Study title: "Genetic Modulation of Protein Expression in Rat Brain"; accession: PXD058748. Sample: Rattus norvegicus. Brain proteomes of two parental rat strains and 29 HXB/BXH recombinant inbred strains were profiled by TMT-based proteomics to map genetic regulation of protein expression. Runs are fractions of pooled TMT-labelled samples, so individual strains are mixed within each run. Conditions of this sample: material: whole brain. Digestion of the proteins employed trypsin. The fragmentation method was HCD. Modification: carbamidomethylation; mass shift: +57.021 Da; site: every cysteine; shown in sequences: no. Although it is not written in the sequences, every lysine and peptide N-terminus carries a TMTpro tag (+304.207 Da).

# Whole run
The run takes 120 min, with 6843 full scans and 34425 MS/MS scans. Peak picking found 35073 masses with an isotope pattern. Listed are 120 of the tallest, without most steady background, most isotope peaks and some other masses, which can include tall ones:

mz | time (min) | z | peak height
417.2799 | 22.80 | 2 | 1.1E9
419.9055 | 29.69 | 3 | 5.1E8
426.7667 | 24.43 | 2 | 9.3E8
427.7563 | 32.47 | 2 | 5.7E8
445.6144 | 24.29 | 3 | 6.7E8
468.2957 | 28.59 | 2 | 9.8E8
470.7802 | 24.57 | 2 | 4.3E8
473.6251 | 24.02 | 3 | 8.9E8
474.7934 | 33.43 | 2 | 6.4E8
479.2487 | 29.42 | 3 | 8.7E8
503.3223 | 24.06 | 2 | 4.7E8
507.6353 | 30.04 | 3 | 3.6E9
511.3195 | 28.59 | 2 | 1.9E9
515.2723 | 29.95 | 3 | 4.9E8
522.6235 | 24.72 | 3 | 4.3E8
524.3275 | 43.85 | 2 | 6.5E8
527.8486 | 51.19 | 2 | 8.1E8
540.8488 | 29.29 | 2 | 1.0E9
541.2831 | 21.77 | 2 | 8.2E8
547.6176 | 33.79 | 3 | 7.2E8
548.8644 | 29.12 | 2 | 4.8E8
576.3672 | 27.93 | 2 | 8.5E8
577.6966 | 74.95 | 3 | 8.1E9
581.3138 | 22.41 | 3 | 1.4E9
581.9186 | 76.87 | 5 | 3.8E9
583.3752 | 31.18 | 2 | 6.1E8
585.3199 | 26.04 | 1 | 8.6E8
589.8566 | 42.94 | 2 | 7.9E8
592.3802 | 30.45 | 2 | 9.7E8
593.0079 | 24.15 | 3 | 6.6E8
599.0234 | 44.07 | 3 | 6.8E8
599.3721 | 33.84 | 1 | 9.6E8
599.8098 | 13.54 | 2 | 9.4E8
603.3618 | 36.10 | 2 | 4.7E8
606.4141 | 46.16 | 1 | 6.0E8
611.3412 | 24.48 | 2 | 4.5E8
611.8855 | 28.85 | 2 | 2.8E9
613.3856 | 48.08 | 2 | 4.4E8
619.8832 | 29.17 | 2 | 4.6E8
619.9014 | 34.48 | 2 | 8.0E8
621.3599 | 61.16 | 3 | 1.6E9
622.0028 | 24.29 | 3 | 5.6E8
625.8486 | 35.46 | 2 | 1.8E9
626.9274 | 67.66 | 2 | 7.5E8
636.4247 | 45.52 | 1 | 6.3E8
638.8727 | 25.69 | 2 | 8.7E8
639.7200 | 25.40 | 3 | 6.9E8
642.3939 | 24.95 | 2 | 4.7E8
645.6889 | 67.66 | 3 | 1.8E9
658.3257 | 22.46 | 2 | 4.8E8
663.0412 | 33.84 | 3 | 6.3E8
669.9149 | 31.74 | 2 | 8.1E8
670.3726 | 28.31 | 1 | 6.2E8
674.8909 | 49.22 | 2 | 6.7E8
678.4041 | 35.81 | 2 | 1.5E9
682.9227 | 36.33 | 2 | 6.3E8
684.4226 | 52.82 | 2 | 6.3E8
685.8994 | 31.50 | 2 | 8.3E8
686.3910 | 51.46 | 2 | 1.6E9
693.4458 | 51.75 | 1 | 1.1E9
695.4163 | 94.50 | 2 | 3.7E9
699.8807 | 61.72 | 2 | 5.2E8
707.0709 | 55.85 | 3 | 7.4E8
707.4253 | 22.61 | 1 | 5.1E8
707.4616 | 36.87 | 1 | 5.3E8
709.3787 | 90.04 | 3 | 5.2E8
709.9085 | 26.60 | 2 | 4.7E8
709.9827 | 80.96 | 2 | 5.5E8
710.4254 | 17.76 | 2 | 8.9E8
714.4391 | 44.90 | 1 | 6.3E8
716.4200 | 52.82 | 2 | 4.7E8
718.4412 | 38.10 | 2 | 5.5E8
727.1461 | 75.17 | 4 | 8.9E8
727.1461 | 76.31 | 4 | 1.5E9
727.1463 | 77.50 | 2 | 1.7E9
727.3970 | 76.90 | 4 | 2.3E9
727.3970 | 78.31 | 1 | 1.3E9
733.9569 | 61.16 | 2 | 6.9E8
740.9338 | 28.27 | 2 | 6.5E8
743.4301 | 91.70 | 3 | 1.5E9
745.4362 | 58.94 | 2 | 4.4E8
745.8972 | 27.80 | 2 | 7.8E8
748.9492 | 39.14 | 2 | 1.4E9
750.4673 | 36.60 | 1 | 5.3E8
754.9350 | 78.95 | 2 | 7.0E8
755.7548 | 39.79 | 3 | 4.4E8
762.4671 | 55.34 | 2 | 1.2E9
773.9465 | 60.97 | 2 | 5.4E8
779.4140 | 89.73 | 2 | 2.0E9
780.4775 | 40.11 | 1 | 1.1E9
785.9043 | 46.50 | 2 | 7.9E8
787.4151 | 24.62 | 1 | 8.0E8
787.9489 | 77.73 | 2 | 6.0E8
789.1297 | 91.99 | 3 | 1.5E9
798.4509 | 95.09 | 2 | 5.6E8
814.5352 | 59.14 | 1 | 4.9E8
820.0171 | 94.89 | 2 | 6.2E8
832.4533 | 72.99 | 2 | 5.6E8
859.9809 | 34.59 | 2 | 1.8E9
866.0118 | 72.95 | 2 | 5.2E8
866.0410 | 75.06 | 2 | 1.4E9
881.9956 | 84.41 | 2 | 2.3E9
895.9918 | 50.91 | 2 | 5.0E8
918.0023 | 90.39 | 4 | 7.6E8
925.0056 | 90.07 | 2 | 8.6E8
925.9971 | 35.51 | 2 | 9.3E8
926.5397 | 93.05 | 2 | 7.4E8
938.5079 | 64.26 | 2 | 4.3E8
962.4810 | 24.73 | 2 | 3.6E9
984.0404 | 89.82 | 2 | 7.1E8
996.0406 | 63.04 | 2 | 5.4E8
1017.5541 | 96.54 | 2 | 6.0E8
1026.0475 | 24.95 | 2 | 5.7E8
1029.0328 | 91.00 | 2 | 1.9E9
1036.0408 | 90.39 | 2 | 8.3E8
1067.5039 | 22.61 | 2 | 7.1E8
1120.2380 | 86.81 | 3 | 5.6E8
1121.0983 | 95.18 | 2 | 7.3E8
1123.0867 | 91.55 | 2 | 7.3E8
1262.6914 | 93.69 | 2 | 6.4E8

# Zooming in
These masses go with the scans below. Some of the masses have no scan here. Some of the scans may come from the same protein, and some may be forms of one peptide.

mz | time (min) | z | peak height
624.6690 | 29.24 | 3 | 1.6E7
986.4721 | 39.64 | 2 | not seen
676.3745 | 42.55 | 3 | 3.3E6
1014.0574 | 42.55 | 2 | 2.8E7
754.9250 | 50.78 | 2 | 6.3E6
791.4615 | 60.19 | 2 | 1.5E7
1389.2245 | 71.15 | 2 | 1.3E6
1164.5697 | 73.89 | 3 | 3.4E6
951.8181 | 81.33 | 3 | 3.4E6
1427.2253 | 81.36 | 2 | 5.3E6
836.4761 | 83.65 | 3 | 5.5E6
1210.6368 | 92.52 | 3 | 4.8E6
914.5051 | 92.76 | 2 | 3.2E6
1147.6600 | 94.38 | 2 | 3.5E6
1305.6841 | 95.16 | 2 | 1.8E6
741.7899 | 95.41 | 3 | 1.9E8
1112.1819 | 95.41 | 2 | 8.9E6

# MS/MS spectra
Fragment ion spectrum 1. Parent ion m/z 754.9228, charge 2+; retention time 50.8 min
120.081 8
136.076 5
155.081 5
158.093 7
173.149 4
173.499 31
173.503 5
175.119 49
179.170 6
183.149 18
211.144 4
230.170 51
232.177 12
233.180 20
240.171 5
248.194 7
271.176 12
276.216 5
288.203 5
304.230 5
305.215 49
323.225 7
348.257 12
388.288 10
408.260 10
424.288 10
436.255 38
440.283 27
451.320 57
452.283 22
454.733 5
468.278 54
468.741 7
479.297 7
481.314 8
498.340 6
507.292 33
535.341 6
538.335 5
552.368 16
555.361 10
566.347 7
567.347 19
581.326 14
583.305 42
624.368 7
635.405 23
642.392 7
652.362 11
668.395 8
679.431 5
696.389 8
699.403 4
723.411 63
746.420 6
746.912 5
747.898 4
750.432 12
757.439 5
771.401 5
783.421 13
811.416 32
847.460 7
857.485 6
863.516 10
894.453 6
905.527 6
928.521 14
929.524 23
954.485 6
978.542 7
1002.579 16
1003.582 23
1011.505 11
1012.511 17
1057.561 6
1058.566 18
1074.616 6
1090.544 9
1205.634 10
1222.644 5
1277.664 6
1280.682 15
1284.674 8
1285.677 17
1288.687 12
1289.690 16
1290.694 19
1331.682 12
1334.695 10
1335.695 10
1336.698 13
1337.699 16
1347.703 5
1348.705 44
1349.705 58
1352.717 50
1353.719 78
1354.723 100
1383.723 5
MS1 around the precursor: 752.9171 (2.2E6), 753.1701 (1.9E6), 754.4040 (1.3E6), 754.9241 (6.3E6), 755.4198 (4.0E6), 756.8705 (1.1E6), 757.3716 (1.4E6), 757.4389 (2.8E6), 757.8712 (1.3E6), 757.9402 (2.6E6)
Putative peptide: FEATNSGPILR
P(correct): 90%
Other contenders: none found
Assigned peaks:
imm F	120.081
y1-NH3	158.093
y1	175.119
y2-NH3	271.176
y2	288.203
whole tag	305.215
a1	424.288
b1	452.283
y4-NH3	481.314
y4	498.340
y5-NH3	538.335
y5	555.361
b2	581.326
a3	624.368
y6	642.392
b3	652.362
y8	857.485
y9	928.521
b6	954.485
b7	1011.505
y10	1057.561
b8-H2O	1090.544

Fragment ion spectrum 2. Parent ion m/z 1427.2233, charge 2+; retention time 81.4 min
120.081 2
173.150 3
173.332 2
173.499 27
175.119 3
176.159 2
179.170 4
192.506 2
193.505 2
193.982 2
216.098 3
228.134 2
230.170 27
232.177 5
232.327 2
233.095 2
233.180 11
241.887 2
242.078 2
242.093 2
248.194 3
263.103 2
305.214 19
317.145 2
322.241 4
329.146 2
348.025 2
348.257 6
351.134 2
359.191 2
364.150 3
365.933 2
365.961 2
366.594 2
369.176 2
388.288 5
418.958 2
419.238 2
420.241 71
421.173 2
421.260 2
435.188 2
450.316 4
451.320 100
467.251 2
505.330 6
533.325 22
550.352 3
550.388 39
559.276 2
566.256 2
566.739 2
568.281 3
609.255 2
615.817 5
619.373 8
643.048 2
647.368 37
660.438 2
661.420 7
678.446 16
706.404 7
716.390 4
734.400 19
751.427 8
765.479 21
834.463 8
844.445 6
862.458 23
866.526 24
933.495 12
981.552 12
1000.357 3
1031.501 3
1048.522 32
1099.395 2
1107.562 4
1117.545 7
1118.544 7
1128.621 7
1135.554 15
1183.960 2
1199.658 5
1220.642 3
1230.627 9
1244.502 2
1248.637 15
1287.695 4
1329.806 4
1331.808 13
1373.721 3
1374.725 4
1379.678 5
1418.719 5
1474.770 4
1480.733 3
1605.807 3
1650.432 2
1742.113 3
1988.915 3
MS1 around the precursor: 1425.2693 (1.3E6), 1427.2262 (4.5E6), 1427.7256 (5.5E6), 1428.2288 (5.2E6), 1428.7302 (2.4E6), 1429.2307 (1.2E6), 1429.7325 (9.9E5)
Putative peptide: DLNSQADSLMTSSAFDTSQVK
P(correct): 99%
Other contenders: none found
Assigned peaks:
imm F	120.081
internal SQ	216.098
internal LN	228.134
internal MT	233.095
internal FD	263.103
whole tag	305.214
internal TSQ	317.145
internal FDT	364.150
b1	420.241
internal SAFD	421.173
internal AFDT	435.188
y1	451.320
a2	505.330
b2	533.325
y2	550.388
a3	619.373
b3	647.368
y3-H2O	660.438
y3-NH3	661.420
y3	678.446
a4	706.404
b4-H2O	716.390
b4	734.400
y4	765.479
a5	834.463
b5-H2O	844.445
b5	862.458
y5	866.526
b6	933.495
y6	981.552
b7-NH3	1031.501
b7	1048.522
a8	1107.562
b8-H2O	1117.545
b8-H2O iso1	1118.544
y7	1128.621
b8	1135.554
y8	1199.658
a9	1220.642
b9-H2O	1230.627
b9	1248.637
y10	1373.721
y10 iso1	1374.725
b10	1379.678
parent-NH3 2+	1418.719
y11	1474.770
b11	1480.733
y12	1605.807

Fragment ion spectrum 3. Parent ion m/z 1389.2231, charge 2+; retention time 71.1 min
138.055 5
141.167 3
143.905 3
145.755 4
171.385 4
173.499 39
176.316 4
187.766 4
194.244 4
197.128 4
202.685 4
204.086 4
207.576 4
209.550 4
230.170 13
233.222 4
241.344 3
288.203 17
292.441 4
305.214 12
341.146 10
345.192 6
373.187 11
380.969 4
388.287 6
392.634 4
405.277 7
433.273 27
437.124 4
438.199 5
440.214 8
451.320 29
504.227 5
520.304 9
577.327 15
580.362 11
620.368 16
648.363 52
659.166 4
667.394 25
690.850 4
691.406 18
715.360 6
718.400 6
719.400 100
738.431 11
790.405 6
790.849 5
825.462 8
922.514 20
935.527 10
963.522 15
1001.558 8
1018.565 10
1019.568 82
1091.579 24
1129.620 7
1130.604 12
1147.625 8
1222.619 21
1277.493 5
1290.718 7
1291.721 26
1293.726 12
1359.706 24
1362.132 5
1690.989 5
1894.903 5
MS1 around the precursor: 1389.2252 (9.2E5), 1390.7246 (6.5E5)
Putative peptide: QSGAAPFGAMPVPDQPPSASEK
P(correct): 99%
Other contenders: none found
Assigned peaks:
internal PV	197.128
whole tag	305.214
internal PDQ	341.146
internal APFG	373.187
a1	405.277
b1	433.273
internal PDQP	438.199
internal VPDQ	440.214
y1	451.320
internal PFGAM	504.227
b2	520.304
b3	577.327
y2	580.362
a4	620.368
b4	648.363
y3	667.394
a5	691.406
b5	719.400
y4	738.431
y5	825.462
y6	922.514
a7	935.527
b7	963.522
y7-H2O	1001.558
y7	1019.568
b9	1091.579
y8-H2O	1129.620
y8-NH3	1130.604
y8	1147.625
b10	1222.619
y10	1359.706

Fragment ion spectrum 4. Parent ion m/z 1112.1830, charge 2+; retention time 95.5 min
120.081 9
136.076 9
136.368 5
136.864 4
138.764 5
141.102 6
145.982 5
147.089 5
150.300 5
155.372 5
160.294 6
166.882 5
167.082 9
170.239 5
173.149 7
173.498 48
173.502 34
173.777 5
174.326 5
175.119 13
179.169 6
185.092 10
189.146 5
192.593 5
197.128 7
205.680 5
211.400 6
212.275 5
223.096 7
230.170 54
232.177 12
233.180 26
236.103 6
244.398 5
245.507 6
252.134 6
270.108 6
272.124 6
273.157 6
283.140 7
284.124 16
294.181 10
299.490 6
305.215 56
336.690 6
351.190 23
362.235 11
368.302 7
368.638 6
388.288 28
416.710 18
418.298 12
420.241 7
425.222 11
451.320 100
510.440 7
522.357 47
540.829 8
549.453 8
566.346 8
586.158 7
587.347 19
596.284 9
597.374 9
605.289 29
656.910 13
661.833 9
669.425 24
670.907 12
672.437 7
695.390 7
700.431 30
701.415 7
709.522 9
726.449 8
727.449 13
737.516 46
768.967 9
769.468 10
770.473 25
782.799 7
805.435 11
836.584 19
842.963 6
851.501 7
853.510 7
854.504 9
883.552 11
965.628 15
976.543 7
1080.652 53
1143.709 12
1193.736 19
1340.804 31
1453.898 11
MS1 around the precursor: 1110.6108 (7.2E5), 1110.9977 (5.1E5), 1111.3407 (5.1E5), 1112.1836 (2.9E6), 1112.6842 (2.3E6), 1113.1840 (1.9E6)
Putative peptide: KVEDLFLTFAK
P(correct): 99%
Other contenders: none found
Assigned peaks:
imm F	120.081
whole tag	305.215
y1	451.320
y2	522.357
b5 2+	597.374
y3	669.425
b6 2+	670.907
a1	709.522
b7 2+	727.449
b1	737.516
b8-H2O 2+	768.967
b8-H2O 2+ iso1	769.468
y4	770.473
b2	836.584
b9 2+	851.501
y5	883.552
b3	965.628
b4	1080.652
y7	1143.709
b5	1193.736
b6	1340.804
b7	1453.898

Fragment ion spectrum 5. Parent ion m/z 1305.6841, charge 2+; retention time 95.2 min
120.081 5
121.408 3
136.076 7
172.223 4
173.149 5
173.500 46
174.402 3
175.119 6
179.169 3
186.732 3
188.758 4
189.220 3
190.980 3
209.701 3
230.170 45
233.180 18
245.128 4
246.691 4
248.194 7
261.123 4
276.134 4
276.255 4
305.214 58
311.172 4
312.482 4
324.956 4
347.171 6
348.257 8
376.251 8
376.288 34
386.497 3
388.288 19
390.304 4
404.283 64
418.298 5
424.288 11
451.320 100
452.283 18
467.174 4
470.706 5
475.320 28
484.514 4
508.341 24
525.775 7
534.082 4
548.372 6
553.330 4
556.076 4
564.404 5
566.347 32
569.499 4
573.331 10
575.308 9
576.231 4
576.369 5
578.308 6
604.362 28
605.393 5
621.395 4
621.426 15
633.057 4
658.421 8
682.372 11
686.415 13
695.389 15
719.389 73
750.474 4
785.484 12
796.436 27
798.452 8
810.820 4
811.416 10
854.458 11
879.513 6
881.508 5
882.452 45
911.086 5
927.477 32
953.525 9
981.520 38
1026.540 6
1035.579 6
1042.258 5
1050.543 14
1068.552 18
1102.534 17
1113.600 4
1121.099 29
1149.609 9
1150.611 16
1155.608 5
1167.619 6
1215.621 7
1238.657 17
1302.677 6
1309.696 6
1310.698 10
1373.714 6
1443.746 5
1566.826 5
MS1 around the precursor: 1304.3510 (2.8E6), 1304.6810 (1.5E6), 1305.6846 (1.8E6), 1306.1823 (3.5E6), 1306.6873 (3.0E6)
Putative peptide: VAEDYVSVAAFQVMTEDK
P(correct): 99%
Other contenders: none found
Assigned peaks:
imm F	120.081
imm Y	136.076
internal FQ	276.134
whole tag	305.214
internal AFQ	347.171
a1	376.288
b1	404.283
y1	451.320
b2	475.320
y2	566.347
a3	576.369
b3	604.362
y3	695.389
b4	719.389
y4	796.436
a5	854.458
b5	882.452
y5	927.477
a6	953.525
b6	981.520
y6	1026.540
b7-H2O	1050.543
b7	1068.552
b8-H2O	1149.609
b8	1167.619
b9	1238.657
b10	1309.696
b10 iso1	1310.698
y10	1443.746

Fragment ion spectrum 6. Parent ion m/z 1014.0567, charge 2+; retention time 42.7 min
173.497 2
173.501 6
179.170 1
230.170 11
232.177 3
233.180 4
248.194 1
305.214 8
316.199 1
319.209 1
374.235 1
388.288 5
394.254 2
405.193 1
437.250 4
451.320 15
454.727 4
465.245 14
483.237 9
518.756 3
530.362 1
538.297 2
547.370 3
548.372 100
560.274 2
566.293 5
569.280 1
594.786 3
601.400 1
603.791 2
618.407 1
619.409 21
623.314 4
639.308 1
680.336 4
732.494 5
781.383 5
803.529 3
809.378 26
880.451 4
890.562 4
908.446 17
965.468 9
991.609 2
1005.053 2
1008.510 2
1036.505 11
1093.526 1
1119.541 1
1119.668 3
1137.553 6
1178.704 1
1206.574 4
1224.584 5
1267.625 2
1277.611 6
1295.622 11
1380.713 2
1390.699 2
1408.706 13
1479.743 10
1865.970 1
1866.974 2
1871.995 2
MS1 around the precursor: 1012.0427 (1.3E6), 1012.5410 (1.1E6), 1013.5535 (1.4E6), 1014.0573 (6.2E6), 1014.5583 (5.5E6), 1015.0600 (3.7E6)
Putative peptide: CTGGEVGATSALAPK
P(correct): 99%
Other contenders: none found
Assigned peaks:
whole tag	305.214
a1	437.250
y1	451.320
b1	465.245
y2-H2O	530.362
a2	538.297
y2	548.372
b2	566.293
y3-H2O	601.400
y3	619.409
b3	623.314
b4	680.336
y4	732.494
a5	781.383
y5	803.529
b5	809.378
a6	880.451
y6	890.562
b6	908.446
b7	965.468
y7	991.609
parent-H2O 2+	1005.053
a8	1008.510
b8	1036.505
b9-H2O	1119.541
y9	1119.668
b9	1137.553
b10-H2O	1206.574
b10	1224.584
a11	1267.625
b11-H2O	1277.611
b11	1295.622
a12	1380.713
b12-H2O	1390.699
b12	1408.706
b13	1479.743

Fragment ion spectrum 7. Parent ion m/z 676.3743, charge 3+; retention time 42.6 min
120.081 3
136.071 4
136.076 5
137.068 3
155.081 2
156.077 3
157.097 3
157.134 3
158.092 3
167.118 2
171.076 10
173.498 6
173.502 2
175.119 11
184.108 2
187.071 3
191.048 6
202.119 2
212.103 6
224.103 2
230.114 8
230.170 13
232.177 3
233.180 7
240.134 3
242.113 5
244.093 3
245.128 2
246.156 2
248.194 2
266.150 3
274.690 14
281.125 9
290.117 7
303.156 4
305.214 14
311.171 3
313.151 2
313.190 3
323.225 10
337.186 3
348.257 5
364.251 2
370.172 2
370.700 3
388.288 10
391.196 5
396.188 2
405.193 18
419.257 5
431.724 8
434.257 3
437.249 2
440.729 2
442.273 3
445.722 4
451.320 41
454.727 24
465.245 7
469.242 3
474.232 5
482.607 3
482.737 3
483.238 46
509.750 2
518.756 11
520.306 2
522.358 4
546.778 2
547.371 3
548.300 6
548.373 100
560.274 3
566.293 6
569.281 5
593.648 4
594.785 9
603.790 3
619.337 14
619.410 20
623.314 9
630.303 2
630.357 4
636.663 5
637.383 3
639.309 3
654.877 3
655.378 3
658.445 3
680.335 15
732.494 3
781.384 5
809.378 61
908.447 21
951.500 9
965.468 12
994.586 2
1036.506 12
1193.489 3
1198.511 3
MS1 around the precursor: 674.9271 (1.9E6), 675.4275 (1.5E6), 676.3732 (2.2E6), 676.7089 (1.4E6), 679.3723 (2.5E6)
Same neutral mass as scan 6, at another charge and at about the same time. The peaks in common include that scan's b5, b6, b7, b8, y1, y2, y3 and y4.
Putative peptide: CTGGEVGATSALAPK
P(correct): 99%
Other contenders: none found
Assigned peaks:
internal VG	157.097
internal GE	187.071
internal GAT-H2O	212.103
internal GAT	230.114
internal GGE	244.093
y2 2+	274.690
whole tag	305.214
a1	437.249
y1	451.320
b1	465.245
y2	548.373
b2	566.293
y3	619.410
b3	623.314
b4	680.335
y4	732.494
a5	781.384
b5	809.378
b6	908.447
b7	965.468
b8	1036.506

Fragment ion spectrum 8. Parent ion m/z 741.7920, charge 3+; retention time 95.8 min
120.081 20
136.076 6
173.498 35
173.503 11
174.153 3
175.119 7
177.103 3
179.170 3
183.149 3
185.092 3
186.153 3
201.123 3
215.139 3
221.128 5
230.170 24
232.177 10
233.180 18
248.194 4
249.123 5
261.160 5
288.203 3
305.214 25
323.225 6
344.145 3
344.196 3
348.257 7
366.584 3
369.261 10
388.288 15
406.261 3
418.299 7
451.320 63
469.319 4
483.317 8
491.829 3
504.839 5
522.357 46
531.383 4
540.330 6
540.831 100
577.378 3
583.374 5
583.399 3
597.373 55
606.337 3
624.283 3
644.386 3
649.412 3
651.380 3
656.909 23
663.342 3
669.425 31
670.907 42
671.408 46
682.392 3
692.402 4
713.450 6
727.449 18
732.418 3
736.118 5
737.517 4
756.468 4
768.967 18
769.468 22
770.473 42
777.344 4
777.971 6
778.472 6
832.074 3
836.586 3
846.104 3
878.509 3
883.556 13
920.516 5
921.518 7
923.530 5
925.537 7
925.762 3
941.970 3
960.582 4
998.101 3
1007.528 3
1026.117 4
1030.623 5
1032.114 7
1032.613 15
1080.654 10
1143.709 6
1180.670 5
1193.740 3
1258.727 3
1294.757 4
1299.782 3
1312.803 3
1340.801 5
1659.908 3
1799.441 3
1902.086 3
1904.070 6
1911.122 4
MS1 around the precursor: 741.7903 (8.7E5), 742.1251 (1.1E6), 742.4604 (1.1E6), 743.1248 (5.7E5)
Same neutral mass as scan 4, at another charge and at about the same time. Recurring here: that scan's b6 2+, b7 2+, y1, y2, y3, y4, y5 and y7.
Putative peptide: KVEDLFLTFAK
P(correct): 99%
Other contenders: none found
Assigned peaks:
imm F	120.081
internal LT	215.139
internal TF-CO	221.128
internal TF	249.123
internal LF	261.160
whole tag	305.214
internal VED	344.145
b1 2+	369.261
y1	451.320
b3 2+	483.317
y2	522.357
b4 2+	540.831
b5 2+	597.373
y3	669.425
b6 2+	670.907
b6 2+ iso1	671.408
b7 2+	727.449
parent-NH3 3+	736.118
b1	737.517
b8-H2O 2+	768.967
b8-H2O 2+ iso1	769.468
y4	770.473
b8 2+	777.971
b8 2+ iso1	778.472
b2	836.586
b10-NH3 2+	878.509
y5	883.556
y6	1030.623
b4	1080.654
y7	1143.709
b5	1193.740
y8	1258.727
a6	1312.803
b6	1340.801

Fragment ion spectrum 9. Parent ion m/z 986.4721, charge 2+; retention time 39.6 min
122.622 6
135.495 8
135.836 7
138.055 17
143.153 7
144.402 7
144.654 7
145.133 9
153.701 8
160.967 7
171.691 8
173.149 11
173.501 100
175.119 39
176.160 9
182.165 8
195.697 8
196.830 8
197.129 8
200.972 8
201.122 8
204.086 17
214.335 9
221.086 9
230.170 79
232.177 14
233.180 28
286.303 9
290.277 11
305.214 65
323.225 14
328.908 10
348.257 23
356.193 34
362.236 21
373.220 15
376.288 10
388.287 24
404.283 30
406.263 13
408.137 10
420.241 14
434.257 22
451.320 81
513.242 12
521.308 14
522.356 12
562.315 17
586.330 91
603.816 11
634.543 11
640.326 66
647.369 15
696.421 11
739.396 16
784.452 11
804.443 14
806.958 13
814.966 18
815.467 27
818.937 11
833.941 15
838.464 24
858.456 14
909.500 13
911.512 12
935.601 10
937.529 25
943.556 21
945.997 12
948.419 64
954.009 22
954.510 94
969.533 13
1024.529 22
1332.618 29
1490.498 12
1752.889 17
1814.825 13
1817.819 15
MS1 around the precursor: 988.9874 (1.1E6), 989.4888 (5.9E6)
Putative peptide: GYDVVADCSDNVPTR
P(correct): 99%
Other contenders: none found
Assigned peaks:
y1	175.119
whole tag	305.214
y3-NH3	356.193
b1	362.236
y3	373.220
y5	586.330
b3	640.326
b4	739.396
b5	838.464
b6	909.500
y8	948.419
b7	1024.529
y12	1332.618

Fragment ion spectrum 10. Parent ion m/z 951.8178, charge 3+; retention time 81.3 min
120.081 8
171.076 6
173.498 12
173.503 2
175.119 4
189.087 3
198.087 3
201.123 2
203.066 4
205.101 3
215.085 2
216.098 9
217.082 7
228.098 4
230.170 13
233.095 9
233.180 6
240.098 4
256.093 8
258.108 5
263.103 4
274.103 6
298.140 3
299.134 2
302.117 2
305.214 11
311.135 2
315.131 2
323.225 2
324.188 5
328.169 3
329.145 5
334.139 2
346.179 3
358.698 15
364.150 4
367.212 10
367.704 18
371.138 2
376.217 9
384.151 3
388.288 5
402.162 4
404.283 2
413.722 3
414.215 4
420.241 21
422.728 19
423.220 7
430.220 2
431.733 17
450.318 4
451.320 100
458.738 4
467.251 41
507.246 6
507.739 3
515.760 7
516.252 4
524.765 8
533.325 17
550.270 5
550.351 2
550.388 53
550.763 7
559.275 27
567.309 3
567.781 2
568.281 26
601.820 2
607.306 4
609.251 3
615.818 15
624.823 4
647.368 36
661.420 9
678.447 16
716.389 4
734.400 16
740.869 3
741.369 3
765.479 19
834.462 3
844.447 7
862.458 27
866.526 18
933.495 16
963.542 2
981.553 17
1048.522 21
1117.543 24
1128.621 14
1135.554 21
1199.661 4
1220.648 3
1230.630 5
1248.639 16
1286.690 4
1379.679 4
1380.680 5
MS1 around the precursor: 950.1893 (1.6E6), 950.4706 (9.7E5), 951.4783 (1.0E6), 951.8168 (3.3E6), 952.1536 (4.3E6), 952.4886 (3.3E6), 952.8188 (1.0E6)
Same neutral mass as scan 2, in a different charge state and at about the same time. Shared peaks include scan 2's y1, y2, y3, y4, y5, y6, y7 and y8.
Putative peptide: DLNSQADSLMTSSAFDTSQVK
P(correct): 99%
Other contenders: none found
Assigned peaks:
imm F	120.081
internal TS-H2O	171.076
internal TS	189.087
internal SQ-H2O	198.087
internal SL	201.123
internal DS	203.066
internal MT-CO	205.101
internal MT-H2O	215.085
internal SQ	216.098
internal DT	217.082
internal MT	233.095
internal ADS-H2O	256.093
internal FD	263.103
internal ADS	274.103
whole tag	305.214
internal QAD	315.131
internal LMT-H2O	328.169
internal AFD	334.139
internal LMT	346.179
internal FDT	364.150
internal SQAD	402.162
b1	420.241
y1	451.320
b2	533.325
y2	550.388
b3	647.368
y3-NH3	661.420
y3	678.447
b4-H2O	716.389
b4	734.400
y4	765.479
a5	834.462
b5-H2O	844.447
b5	862.458
y5	866.526
b6	933.495
y6-H2O	963.542
y6	981.553
b7	1048.522
b8-H2O	1117.543
y7	1128.621
b8	1135.554
y8	1199.661
a9	1220.648
b9-H2O	1230.630
b9	1248.639
y9	1286.690
b10	1379.679
b10 iso1	1380.680

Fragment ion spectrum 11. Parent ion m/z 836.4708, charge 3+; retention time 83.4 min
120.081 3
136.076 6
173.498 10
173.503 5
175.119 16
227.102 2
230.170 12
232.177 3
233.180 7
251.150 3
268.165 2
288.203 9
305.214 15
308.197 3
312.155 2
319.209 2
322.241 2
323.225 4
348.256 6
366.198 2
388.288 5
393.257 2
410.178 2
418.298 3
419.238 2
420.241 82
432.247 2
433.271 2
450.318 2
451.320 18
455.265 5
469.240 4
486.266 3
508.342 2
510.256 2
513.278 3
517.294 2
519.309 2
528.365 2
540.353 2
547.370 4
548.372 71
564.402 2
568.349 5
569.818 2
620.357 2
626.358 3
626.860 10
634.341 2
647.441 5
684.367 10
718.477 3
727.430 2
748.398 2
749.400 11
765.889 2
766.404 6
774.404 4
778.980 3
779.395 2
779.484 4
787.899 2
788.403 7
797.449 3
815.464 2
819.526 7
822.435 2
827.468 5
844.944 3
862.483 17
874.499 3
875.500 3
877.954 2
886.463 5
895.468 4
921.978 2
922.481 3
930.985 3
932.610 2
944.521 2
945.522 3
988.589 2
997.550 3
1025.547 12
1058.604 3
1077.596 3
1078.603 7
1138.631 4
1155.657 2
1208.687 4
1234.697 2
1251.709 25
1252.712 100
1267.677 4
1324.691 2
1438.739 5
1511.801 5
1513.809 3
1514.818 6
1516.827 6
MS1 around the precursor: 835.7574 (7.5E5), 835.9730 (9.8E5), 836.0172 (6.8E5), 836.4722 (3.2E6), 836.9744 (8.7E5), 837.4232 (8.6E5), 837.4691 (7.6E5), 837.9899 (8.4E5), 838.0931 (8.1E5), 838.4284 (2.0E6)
Putative peptide: DVTELYLEGNHLTAVPK
P(correct): 99%
Other contenders: none found
Assigned peaks:
imm Y	136.076
internal HL	251.150
internal AVP	268.165
whole tag	305.214
b1	420.241
y1	451.320
b2	519.309
y2	548.372
b3	620.357
y3	647.441
y4	718.477
b4	749.400
b11-H2O 2+	779.395
b11 2+	788.403
y5	819.526
b12 2+	844.944
b5	862.483
b13-H2O 2+	886.463
b13 2+	895.468
b14-H2O 2+	921.978
b14-NH3 2+	922.481
b14 2+	930.985
y6	932.610
y14 2+	944.521
a6	997.550
b6	1025.547
b7	1138.631
b8	1267.677
b9	1324.691
b10	1438.739
Apparently also in the isolation window: DPPIFIPTPVDR, 2+, precursor 835.97. Ions: y1 175.119, y4 486.266, b2 517.294, y6 684.367, b4 727.430, y7 797.449, b5 874.499, y11 1251.709

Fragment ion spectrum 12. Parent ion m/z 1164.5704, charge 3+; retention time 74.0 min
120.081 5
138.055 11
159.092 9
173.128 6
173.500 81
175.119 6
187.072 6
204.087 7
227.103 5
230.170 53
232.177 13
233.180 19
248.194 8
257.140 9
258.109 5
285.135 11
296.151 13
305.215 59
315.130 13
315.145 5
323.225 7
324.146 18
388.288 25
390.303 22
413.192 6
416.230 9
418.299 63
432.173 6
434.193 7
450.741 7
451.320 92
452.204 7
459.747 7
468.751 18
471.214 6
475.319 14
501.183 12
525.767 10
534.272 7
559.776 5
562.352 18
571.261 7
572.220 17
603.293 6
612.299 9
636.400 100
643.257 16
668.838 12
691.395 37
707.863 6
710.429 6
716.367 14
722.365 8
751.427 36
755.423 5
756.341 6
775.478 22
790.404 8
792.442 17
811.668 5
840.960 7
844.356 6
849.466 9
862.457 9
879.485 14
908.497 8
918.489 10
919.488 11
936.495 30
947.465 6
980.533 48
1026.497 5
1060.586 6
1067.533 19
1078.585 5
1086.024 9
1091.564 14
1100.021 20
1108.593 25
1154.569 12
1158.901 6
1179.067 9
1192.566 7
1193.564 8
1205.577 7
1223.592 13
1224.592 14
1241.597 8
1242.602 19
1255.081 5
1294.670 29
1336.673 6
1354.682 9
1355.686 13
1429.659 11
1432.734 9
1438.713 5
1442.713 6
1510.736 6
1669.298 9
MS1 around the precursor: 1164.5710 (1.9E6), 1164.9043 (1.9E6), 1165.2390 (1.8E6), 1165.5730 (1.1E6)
Putative peptide: LGSETGSMSSISSAGEQFHWQTQDGQK
P(correct): 99%
Other contenders: none found
Assigned peaks:
imm F	120.081
imm W	159.092
internal GE	187.072
internal FH-CO	257.140
internal EQ	258.109
internal FH	285.135
internal HW-CO	296.151
whole tag	305.215
internal GEQ	315.130
internal WQ	315.145
internal HW	324.146
a1	390.303
internal QFH	413.192
b1	418.299
y1	451.320
internal HWQ	452.204
internal FHW	471.214
b2	475.319
b3	562.352
y3	636.400
b4	691.395
y9 2+	716.367
y4	751.427
b5	792.442
b6	849.466
y5-NH3	862.457
y5	879.485
a7	908.497
b7-H2O	918.489
b7-H2O iso1	919.488
b7	936.495
y6	980.533
b8	1067.533
y7-NH3	1091.564
y7	1108.593
b9	1154.569
parent-NH3 3+	1158.901
b20 2+	1192.566
b10-H2O	1223.592
b10-H2O iso1	1224.592
b10	1241.597
y8	1294.670
b11-H2O	1336.673
b11	1354.682
b11 iso1	1355.686
b13-H2O	1510.736

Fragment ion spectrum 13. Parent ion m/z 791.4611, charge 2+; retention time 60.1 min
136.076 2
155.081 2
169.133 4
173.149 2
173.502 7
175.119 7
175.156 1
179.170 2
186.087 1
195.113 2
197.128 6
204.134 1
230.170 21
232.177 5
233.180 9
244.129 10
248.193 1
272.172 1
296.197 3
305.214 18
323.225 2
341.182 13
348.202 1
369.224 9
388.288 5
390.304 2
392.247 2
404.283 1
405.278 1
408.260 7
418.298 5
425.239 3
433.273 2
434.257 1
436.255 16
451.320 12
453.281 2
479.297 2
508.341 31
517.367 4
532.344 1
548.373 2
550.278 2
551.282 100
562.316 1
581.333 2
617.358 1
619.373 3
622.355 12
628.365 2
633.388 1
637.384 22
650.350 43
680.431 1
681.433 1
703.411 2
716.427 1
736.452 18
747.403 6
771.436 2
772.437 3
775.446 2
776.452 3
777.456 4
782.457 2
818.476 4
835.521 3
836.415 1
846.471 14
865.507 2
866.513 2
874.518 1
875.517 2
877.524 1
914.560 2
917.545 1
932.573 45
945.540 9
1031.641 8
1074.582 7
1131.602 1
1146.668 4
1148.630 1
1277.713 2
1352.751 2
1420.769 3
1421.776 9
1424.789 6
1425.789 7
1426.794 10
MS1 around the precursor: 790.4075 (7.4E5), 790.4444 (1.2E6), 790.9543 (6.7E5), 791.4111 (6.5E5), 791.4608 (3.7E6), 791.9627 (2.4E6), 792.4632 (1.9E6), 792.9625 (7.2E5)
Putative peptide: MDVPVVEGK
P(correct): 99%
Other contenders: none found
Assigned peaks:
internal VP-CO	169.133
internal VP	197.128
internal VPV	296.197
whole tag	305.214
a1	408.260
internal PVVE	425.239
b1	436.255
y1	451.320
y2	508.341
b2	551.282
y3-H2O	619.373
a3	622.355
y3	637.384
b3	650.350
y4	736.452
b4	747.403
parent-H2O 2+	782.457
a5	818.476
y5	835.521
b5	846.471
y6-H2O	914.560
a6	917.545
y6	932.573
b6	945.540
y7	1031.641
b7	1074.582
b8	1131.602
y8	1146.668

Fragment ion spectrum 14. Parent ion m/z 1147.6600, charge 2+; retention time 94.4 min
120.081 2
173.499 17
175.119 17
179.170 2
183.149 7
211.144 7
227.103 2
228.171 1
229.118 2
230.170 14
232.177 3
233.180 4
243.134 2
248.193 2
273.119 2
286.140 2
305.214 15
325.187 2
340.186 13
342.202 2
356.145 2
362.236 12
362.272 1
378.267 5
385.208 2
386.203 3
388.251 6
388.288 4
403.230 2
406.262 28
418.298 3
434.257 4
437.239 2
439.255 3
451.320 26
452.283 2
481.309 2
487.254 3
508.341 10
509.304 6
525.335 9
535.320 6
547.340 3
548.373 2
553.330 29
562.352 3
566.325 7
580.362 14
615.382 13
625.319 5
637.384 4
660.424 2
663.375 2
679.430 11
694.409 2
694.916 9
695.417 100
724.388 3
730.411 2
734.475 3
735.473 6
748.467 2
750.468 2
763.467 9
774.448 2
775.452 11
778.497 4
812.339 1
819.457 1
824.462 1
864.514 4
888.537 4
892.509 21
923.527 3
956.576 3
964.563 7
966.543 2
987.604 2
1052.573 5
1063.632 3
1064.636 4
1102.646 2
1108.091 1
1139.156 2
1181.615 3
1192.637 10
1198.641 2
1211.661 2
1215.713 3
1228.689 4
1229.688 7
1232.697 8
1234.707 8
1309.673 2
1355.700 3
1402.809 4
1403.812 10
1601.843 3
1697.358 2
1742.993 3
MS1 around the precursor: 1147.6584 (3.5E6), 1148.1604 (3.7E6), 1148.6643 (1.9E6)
Putative peptide: TFPLEPLEVGEVVEK
P(correct): 99%
Other contenders: none found
Assigned peaks:
imm F	120.081
internal EVG	286.140
whole tag	305.214
internal PLE	340.186
internal LEV	342.202
a1	378.267
internal VGEV	385.208
b1	406.262
internal PLEP	437.239
internal PLEV	439.255
y1	451.320
internal FPLE	487.254
a2	525.335
b2-H2O	535.320
b2	553.330
y2-H2O	562.352
y2	580.362
internal PLEVGE	625.319
y3	679.430
a4	735.473
b4	763.467
y4	778.497
a5	864.514
b5	892.509
y6	964.563
y7	1063.632
b7	1102.646
parent-NH3 2+	1139.156
y10	1402.809

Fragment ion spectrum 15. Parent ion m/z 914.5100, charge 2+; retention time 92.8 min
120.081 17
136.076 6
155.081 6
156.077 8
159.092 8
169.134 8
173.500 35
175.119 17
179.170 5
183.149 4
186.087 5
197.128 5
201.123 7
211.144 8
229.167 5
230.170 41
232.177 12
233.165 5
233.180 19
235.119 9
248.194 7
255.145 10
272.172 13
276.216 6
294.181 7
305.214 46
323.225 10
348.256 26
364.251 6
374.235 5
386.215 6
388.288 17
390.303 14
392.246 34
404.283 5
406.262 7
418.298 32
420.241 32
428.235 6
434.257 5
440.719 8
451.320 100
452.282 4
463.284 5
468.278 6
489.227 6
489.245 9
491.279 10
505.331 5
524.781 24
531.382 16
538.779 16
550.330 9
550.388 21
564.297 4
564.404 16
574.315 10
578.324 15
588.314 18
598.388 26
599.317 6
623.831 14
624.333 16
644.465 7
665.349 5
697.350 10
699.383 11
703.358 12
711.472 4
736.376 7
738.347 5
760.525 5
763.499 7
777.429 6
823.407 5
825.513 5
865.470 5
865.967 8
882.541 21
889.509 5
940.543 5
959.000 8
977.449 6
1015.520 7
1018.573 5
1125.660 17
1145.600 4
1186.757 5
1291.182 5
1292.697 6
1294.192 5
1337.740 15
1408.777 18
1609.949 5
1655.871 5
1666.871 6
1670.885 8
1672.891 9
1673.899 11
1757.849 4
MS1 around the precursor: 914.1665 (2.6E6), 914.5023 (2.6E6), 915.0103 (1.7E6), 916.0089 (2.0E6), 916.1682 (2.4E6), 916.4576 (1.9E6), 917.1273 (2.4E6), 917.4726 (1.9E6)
Putative peptide: DAPDIESILALNPR
P(correct): 99%
Other contenders: none found
Assigned peaks:
y1	175.119
y2-NH3	255.145
y2	272.172
whole tag	305.214
y3	386.215
a1	392.246
b1	420.241
a2	463.284
b2	491.279
b4	703.358
y10	1125.660
b8	1145.600
y12	1337.740
y13	1408.777

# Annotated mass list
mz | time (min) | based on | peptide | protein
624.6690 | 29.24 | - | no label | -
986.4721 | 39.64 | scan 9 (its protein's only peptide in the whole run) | GYDVVADCSDNVPTR | Mocs3 (rests on one peptide)
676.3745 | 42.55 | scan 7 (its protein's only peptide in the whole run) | CTGGEVGATSALAPK | Rpl12 (rests on one peptide)
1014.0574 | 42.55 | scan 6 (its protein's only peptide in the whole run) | CTGGEVGATSALAPK | Rpl12 (rests on one peptide)
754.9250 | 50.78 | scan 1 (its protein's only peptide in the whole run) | FEATNSGPILR | Iqgap2 (rests on one peptide)
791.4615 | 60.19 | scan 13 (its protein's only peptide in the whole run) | MDVPVVEGK | P33monox (rests on one peptide)
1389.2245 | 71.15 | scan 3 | QSGAAPFGAMPVPDQPPSASEK | Ctnnd2
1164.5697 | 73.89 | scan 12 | LGSETGSMSSISSAGEQFHWQTQDGQK | Ctnnd2
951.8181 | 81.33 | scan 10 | DLNSQADSLMTSSAFDTSQVK | Sptan1
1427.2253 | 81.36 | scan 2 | DLNSQADSLMTSSAFDTSQVK | Sptan1
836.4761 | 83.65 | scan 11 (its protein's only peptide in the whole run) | DVTELYLEGNHLTAVPK | Slit3 (rests on one peptide)
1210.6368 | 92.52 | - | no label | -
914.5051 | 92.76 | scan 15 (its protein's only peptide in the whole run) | DAPDIESILALNPR | Dpyd (rests on one peptide)
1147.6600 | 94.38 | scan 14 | TFPLEPLEVGEVVEK | Akap9
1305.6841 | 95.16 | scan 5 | VAEDYVSVAAFQVMTEDK | Rab24
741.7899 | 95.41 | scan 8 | KVEDLFLTFAK | Sptan1
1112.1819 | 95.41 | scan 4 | KVEDLFLTFAK | Sptan1

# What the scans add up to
- Scans 2, 4, 8 and 10: 2 peptides of Spectrin alpha chain, non-erythrocytic 1 (Sptan1, P16086). These scans cover residues 1716-1736 and 2088-2098 of its 2472 residues.
- Scans 3 and 12: 2 peptides of Catenin delta 2 (Ctnnd2, F1M787). These scans cover residues 6-27 and 85-111 of its 1247 residues.